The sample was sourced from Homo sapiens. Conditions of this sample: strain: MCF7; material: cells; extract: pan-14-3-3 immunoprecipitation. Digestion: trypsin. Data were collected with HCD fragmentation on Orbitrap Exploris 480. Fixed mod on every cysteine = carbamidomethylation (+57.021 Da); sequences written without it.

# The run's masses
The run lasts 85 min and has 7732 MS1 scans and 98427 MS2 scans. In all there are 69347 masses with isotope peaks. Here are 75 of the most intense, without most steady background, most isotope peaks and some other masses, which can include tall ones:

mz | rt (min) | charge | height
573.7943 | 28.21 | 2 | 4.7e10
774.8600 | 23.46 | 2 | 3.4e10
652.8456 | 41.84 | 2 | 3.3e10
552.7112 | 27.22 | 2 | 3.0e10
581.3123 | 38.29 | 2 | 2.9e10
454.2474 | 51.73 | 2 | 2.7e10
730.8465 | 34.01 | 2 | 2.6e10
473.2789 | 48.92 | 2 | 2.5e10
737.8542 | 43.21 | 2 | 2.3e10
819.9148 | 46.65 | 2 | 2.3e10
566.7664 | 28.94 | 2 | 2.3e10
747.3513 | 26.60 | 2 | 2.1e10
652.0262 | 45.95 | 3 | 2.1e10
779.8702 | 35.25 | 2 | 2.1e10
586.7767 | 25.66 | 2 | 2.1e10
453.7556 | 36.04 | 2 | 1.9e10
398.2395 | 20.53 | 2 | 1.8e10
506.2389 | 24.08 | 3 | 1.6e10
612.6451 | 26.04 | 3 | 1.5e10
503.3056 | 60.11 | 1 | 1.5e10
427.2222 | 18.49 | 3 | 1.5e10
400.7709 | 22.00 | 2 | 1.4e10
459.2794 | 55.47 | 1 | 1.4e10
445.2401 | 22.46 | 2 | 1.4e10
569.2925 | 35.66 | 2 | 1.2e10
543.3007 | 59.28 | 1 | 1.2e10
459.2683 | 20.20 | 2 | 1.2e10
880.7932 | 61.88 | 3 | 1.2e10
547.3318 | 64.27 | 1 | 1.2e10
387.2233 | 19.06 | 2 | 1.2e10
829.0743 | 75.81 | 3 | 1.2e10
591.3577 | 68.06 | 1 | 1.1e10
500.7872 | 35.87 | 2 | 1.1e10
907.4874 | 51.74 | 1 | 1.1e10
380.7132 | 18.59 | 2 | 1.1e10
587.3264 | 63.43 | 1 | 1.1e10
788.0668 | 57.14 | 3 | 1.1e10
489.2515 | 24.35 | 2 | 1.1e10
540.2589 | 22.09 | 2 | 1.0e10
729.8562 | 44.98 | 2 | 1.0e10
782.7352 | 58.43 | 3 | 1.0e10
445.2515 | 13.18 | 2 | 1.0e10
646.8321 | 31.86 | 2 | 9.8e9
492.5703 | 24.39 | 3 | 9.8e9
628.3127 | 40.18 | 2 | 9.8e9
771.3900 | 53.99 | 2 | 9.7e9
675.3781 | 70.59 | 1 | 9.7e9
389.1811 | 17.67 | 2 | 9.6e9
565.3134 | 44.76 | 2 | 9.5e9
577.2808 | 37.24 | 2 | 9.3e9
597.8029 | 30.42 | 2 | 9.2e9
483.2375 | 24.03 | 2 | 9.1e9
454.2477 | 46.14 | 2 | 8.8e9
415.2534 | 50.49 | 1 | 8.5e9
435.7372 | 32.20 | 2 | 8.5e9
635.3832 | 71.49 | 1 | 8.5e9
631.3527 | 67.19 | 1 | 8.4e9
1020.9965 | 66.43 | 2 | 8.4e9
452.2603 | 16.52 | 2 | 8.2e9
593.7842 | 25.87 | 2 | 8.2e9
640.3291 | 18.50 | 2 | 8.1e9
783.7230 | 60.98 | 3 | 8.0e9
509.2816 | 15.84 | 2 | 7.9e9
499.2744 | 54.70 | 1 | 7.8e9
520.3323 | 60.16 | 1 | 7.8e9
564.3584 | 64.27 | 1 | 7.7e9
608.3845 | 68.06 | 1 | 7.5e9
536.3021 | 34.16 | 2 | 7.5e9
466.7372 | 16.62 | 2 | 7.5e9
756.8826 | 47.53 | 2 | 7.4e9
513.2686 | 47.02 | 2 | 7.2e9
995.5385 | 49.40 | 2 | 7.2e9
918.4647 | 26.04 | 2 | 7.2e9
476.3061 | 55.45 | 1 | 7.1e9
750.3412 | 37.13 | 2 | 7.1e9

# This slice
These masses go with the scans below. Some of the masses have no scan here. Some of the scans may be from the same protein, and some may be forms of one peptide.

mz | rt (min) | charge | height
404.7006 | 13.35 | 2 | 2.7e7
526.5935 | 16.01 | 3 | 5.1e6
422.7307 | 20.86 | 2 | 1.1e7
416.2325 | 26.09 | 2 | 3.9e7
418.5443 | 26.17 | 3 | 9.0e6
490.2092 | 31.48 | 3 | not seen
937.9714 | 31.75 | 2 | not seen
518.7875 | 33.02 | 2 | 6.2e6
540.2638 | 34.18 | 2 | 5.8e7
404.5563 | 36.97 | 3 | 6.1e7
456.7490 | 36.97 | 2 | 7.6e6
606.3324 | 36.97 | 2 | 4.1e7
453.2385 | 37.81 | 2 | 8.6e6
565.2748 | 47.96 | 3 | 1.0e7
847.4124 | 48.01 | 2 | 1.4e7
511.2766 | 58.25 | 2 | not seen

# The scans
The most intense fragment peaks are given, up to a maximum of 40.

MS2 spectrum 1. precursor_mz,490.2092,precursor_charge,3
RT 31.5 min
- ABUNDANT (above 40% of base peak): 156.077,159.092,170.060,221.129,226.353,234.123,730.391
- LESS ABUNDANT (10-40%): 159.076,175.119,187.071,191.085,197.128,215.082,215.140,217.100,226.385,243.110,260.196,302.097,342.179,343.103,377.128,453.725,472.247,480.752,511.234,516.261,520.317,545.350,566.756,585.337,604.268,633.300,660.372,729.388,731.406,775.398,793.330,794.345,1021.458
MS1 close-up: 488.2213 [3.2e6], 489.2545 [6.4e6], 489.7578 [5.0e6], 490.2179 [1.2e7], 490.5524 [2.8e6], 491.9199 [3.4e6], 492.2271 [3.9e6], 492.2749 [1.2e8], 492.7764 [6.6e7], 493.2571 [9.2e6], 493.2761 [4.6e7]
Best candidate: unassigned

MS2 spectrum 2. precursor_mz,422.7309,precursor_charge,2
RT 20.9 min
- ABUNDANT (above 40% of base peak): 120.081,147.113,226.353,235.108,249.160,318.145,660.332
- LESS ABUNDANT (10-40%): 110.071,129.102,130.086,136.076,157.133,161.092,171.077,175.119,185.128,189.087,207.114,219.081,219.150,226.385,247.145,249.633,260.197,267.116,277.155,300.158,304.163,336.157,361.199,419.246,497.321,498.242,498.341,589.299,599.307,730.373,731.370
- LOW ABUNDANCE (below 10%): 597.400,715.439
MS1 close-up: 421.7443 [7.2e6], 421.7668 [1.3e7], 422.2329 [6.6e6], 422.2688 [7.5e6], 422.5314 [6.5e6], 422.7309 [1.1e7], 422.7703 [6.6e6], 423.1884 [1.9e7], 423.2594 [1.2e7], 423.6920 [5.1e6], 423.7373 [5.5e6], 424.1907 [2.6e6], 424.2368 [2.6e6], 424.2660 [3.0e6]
Best candidate: LAAGLDER
Assignment confidence: 99%
Fragment ions: 660.332 -> y6 | 157.133 -> a2 | 731.370 -> y7 | 185.128 -> b2 | 175.119 -> y1 | 304.163 -> y2 | 589.299 -> y5

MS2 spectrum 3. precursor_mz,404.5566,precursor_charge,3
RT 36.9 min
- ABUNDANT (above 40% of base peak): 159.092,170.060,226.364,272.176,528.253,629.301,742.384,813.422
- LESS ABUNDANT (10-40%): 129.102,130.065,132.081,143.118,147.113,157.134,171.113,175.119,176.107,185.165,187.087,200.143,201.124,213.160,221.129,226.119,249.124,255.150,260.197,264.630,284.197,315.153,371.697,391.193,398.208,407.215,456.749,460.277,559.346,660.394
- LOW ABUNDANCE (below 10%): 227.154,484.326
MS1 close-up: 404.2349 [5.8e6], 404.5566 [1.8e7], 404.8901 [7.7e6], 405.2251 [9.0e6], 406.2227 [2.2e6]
Best candidate: WIVALTHSER
Assignment confidence: 99%
Fragment ions: 159.092 -> imm. W | 813.422 -> y7 | 629.301 -> y5 | 272.176 -> a2 | 528.253 -> y4 | 742.384 -> y6 | 391.193 -> y3 | 407.215 -> y7++ | 185.165 -> int(IV-CO) | 171.113 -> int(VA) | 264.630 -> y4++ | 175.119 -> y1 | 143.118 -> int(VA-CO) | 315.153 -> y5++ | 456.749 -> y8++ | 371.697 -> y6++ | 213.160 -> int(IV) | 284.197 -> int(IVA) | 398.208 -> y7-H2O++

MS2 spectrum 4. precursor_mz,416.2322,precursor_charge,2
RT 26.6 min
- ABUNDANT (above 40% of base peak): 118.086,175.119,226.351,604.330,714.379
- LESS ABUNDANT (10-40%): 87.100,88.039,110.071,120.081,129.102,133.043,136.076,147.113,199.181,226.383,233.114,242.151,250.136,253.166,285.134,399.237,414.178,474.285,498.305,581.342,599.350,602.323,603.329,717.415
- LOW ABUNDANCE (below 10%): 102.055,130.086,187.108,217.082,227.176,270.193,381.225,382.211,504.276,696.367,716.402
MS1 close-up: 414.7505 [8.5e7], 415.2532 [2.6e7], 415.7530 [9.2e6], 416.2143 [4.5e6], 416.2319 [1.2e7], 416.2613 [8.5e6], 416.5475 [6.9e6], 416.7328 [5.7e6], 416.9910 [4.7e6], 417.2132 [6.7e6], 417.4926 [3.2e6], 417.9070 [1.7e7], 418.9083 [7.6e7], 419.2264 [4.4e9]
Best candidate: LRVETDV
Assignment confidence: 95%
Fragment ions: 714.379 -> b6 | 118.086 -> y1 | 498.305 -> b4 | 599.350 -> b5 | 233.114 -> y2 | 581.342 -> b5-H2O | 253.166 -> b2-NH3 | 88.039 -> imm. D | 270.193 -> b2 | 102.055 -> imm. E | 696.367 -> b6-H2O

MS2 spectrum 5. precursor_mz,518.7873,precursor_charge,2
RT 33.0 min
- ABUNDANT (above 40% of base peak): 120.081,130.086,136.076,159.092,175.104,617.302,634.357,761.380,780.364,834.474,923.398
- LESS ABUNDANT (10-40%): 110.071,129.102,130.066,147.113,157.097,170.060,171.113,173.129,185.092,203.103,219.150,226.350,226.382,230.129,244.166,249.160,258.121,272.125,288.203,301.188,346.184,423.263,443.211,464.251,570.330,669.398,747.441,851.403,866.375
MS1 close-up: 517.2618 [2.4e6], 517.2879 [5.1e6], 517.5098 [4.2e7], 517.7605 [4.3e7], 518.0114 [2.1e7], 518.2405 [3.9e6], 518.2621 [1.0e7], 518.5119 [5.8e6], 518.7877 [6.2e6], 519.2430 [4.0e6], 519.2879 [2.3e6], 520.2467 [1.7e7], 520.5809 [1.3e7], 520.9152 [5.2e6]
Best candidate: TTSIGIYGPK
Assignment confidence: 99%
Fragment ions: 834.474 -> y8 | 136.076 -> imm. Y | 634.357 -> y6 | 130.086 -> y1-NH3 | 129.102 -> y1-H2O | 203.103 -> b2 | 747.441 -> y7 | 147.113 -> y1 | 185.092 -> b2-H2O | 301.188 -> y3 | 464.251 -> y4 | 272.125 -> b3-H2O | 244.166 -> y2

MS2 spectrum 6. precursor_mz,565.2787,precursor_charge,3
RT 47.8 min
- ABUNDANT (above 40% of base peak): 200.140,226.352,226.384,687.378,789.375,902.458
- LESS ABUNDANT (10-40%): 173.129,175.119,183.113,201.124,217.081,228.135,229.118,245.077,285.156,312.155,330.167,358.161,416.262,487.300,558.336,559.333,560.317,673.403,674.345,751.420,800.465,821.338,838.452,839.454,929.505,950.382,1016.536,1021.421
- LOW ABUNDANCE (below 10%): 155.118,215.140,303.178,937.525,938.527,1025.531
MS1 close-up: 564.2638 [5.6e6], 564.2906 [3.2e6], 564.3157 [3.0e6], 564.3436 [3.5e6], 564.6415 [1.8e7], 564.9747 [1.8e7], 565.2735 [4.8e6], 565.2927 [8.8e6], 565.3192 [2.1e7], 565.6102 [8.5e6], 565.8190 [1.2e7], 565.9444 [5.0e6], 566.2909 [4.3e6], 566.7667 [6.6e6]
Best candidate: DRFSAEDEALSNIAR
Assignment confidence: 90%
Fragment ions: 560.317 -> y5 | 175.119 -> y1 | 950.382 -> b8 | 673.403 -> y6 | 1021.421 -> b9 | 821.338 -> b7
Further peaks fit a co-eluting peptide: LSELEAALQR (2+), giving 201.124 -> b2 | 303.178 -> y2 | 330.167 -> b3 | 416.262 -> y3 | 487.300 -> y4 | 558.336 -> y5 | 687.378 -> y6 | 800.465 -> y7 | 929.505 -> y8 | 1016.536 -> y9

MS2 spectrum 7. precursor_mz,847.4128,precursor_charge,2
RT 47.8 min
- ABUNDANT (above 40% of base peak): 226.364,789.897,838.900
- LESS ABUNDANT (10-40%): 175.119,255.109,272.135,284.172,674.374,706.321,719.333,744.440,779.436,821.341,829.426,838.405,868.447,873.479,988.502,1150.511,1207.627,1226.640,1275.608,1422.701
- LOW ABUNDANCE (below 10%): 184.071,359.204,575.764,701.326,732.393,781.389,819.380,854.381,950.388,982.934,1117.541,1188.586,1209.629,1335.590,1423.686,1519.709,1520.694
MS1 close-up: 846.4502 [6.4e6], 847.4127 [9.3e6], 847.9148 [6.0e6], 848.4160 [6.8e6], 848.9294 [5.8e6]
The same neutral mass as scan 6, in a different charge state and at about the same time. Recurring here: that scan's b7, b8 and y1.
Best candidate: DRFSAEDEALSNIAR
Assignment confidence: 99%
Fragment ions: 789.897 -> y14++ | 838.900 -> parent-NH3++ | 175.119 -> y1 | 873.479 -> y8 | 821.341 -> b7 | 838.405 -> parent-H2O++ | 255.109 -> b2-NH3 | 1422.701 -> y13 | 988.502 -> y9 | 744.440 -> y7 | 706.321 -> b6 | 1275.608 -> y12 | 272.135 -> b2 | 1188.586 -> y11 | 1519.709 -> b14 | 1335.590 -> b12 | 781.389 -> y14-NH3++ | 1117.541 -> y10 | 950.388 -> b8

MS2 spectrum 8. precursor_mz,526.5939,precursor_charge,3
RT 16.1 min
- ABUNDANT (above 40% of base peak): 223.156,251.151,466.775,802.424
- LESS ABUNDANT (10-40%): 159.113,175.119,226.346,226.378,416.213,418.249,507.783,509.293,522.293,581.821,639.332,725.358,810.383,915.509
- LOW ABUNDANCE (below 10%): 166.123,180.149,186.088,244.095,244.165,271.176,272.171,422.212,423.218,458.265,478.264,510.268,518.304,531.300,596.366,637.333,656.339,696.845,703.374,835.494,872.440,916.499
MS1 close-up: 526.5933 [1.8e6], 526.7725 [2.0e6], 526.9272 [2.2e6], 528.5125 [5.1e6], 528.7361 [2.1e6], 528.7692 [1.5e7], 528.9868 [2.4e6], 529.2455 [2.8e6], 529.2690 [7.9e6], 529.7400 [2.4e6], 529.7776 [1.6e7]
Best candidate: GAGDDTEPPAAPARPR
Assignment confidence: 99%
Fragment ions: 466.775 -> y9++ | 725.358 -> y14++ | 175.119 -> y1 | 581.821 -> y11++ | 915.509 -> y9-NH3 | 418.249 -> y8++ | 639.332 -> y12++ | 522.293 -> y10-H2O++ | 531.300 -> y10++ | 272.171 -> y2 | 458.265 -> y9-NH3++ | 696.845 -> y13++ | 186.088 -> b3 | 835.494 -> y8 | 244.095 -> int(AGD) | 596.366 -> y5

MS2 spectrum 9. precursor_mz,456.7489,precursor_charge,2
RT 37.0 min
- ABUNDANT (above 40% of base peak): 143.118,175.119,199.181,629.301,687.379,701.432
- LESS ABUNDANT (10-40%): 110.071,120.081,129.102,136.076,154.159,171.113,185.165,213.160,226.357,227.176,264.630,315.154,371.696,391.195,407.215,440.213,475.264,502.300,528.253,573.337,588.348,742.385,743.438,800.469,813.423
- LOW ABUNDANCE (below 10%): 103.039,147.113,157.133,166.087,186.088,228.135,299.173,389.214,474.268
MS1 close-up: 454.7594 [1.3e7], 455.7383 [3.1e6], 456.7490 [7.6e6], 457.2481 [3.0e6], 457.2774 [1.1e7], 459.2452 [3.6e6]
Compared with scan 3, this peptide measures about 299.16 Da lighter. The two peak together, so the shorter may have broken off the longer in the ion source. The peaks in common include that scan's y4, y4++, y5, y5++, y6, y6++, y7 and y7++.
Best candidate: VALTHSER
Assignment confidence: 99%
Fragment ions: 143.118 -> a2 | 629.301 -> y5 | 175.119 -> y1 | 171.113 -> b2 | 742.385 -> y6 | 528.253 -> y4 | 407.215 -> y7++ | 315.154 -> y5++ | 264.630 -> y4++ | 813.423 -> y7 | 371.696 -> y6++ | 391.195 -> y3 | 110.071 -> imm. H

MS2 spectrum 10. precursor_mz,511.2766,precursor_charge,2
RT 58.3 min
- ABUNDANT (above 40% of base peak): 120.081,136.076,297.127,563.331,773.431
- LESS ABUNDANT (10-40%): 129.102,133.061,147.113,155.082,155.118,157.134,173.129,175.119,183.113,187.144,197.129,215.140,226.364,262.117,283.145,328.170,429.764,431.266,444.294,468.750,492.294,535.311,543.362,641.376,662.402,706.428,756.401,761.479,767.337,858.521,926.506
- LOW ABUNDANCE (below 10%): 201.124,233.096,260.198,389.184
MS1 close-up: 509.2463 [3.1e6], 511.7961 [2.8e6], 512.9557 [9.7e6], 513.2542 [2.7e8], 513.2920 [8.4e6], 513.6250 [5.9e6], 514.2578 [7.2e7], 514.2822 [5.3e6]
Best candidate: EWYVGVLR
Assignment confidence: 98%
Fragment ions: 136.076 -> imm. Y | 444.294 -> y4 | 706.428 -> y6 | 175.119 -> y1 | 543.362 -> y5

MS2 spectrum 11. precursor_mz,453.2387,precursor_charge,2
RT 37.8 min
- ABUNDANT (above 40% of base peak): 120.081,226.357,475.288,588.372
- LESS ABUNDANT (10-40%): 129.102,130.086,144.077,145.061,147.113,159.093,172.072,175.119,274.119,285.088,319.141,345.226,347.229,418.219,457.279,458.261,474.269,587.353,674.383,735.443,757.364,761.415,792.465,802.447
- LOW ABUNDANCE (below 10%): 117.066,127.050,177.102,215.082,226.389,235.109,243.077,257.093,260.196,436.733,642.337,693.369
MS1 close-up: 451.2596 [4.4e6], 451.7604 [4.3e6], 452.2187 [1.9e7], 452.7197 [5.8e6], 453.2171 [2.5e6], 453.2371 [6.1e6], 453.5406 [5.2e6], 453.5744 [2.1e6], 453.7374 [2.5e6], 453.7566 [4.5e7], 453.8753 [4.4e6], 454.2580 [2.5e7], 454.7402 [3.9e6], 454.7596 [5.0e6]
Best candidate: GSSSLEAVR
Assignment confidence: 99%
Fragment ions: 474.269 -> y4 | 587.353 -> y5 | 674.383 -> y6 | 761.415 -> y7 | 175.119 -> y1 | 345.226 -> y3 | 145.061 -> b2 | 127.050 -> b2-H2O | 117.066 -> a2

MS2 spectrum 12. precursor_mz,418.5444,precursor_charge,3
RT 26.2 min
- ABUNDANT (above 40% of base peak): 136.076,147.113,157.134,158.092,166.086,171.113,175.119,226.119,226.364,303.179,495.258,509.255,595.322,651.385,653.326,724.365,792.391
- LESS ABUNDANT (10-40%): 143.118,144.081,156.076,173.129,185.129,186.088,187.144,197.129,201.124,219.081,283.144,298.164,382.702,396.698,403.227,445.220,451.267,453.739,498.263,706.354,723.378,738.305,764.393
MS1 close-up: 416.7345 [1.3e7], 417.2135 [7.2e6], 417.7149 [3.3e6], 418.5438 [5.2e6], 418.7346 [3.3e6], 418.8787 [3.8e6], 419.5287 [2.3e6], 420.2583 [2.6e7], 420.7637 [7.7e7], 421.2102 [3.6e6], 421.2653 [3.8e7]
Best candidate: TWRPNHPQAF
Assignment confidence: 70%
Fragment ions: 166.086 -> y1 | 509.255 -> b8++ | 792.391 -> b6 | 396.698 -> b6++ | 445.220 -> b7++ | 764.393 -> a6

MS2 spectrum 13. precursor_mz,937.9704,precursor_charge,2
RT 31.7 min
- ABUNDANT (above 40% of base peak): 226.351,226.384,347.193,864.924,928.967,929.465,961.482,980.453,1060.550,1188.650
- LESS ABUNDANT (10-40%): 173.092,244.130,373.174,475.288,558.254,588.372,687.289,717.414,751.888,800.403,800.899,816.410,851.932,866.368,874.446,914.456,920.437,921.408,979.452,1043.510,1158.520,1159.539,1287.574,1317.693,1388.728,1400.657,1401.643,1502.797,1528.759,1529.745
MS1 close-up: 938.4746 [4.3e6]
Best candidate: TAAENAEKVEDELKAEK
Assignment confidence: 99%
Fragment ions: 929.465 -> parent-NH3++ | 347.193 -> y3 | 928.967 -> parent-H2O++ | 1060.550 -> y9 | 961.482 -> y8 | 1188.650 -> y10 | 864.924 -> b16++ | 717.414 -> y6 | 851.932 -> y15++ | 800.899 -> b15++ 13C | 914.456 -> b9 | 173.092 -> b2 | 751.888 -> y13++ | 1158.520 -> b11 | 1388.728 -> y12 | 1400.657 -> b13 | 816.410 -> y14++ | 475.288 -> y4 | 1317.693 -> y11 | 244.130 -> b3 | 800.403 -> b15++ | 1528.759 -> b14 | 558.254 -> b6 | 588.372 -> y5 | 687.289 -> b7 | 1287.574 -> b12 | 1043.510 -> b10 | 373.174 -> b4

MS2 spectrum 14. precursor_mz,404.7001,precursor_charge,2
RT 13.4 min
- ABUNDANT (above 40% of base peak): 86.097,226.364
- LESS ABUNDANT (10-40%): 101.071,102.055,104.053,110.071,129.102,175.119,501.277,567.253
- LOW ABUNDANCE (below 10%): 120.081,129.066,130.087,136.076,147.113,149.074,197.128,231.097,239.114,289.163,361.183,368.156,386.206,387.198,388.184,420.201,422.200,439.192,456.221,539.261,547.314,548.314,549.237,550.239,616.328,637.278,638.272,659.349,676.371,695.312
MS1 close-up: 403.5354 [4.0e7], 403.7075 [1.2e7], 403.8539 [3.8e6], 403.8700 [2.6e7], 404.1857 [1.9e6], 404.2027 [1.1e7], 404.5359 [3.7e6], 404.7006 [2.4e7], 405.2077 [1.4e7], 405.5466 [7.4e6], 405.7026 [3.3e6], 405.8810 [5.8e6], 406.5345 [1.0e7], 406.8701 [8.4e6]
Best candidate: AGLDYNR
Assignment confidence: 65%
Fragment ions: 86.097 -> imm. L/I | 175.119 -> y1 | 567.253 -> y4 | 101.071 -> a2 | 129.066 -> b2 | 549.237 -> y4-H2O | 136.076 -> imm. Y | 289.163 -> y2

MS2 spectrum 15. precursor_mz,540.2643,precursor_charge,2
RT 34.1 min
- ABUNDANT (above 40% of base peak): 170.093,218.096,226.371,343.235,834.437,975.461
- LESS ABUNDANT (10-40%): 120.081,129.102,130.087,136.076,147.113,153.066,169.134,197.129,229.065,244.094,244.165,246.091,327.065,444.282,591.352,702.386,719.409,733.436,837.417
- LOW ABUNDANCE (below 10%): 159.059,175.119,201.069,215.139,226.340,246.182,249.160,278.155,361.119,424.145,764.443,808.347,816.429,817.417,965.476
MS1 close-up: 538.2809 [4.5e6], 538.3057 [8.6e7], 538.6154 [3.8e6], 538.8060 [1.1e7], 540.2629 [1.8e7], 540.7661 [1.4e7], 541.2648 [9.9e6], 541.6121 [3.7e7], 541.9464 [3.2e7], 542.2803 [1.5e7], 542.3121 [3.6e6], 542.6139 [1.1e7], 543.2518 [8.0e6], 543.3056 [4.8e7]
Best candidate: NMDQFTPVK
Assignment confidence: 99%
Fragment ions: 343.235 -> y3 | 834.437 -> y7 | 218.096 -> a2 | 147.113 -> y1 | 129.102 -> y1-H2O | 444.282 -> y4 | 246.091 -> b2 | 719.409 -> y6 | 130.087 -> y1-NH3 | 591.352 -> y5 | 702.386 -> y6-NH3 | 197.129 -> int(PV) | 244.094 -> int(DQ) | 120.081 -> imm. F | 169.134 -> int(PV-CO) | 229.065 -> b2-NH3 | 817.417 -> y7-NH3 | 965.476 -> y8 | 816.429 -> y7-H2O | 246.182 -> y2 | 361.119 -> b3

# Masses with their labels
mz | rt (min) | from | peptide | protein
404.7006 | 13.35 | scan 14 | AGLDYNR (uncertain) | SYNE2, if the peptide is right
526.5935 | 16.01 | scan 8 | GAGDDTEPPAAPARPR | CBARP
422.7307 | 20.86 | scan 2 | LAAGLDER | CBARP
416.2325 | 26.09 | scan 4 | LRVETDV | ARHGEF16
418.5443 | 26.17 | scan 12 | TWRPNHPQAF (uncertain) | CCDC59, if the peptide is right
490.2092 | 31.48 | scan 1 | not assigned | -
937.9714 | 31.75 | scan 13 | TAAENAEKVEDELKAEK | LRRFIP2
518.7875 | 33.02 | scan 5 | TTSIGIYGPK | MACC1
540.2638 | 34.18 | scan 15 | NMDQFTPVK | CAPZA1
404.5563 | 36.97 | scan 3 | WIVALTHSER | ARHGEF16
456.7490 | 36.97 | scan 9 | VALTHSER | ARHGEF16
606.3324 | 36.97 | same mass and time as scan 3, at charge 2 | WIVALTHSER | ARHGEF16
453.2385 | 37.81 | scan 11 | GSSSLEAVR | TPM1
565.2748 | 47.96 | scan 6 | DRFSAEDEALSNIAR | LRRFIP2
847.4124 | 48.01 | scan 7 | DRFSAEDEALSNIAR | LRRFIP2
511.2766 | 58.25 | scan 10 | EWYVGVLR | MACC1

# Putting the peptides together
- Scans 2 and 8: 2 peptides of Voltage-dependent calcium channel beta subunit-associated regulatory protein (CBARP, Q8N350). These scans cover residues 512-527 and 669-676 of its 705 residues.
- Scans 3, 4 and 9: 3 peptides of Rho guanine nucleotide exchange factor 16 (ARHGEF16, Q5VV41). These scans cover residues 611-620 and 703-709 of its 709 residues.
- Scans 5 and 10: 2 peptides of Metastasis-associated in colon cancer protein 1 (MACC1, Q6ZN28). These scans cover residues 369-378 and 596-603 of its 852 residues.
- Scans 6, 7 and 13: 2 peptides of Leucine-rich repeat flightless-interacting protein 2 (LRRFIP2, Q9Y608). These scans cover residues 15-29 and 663-679 of its 721 residues.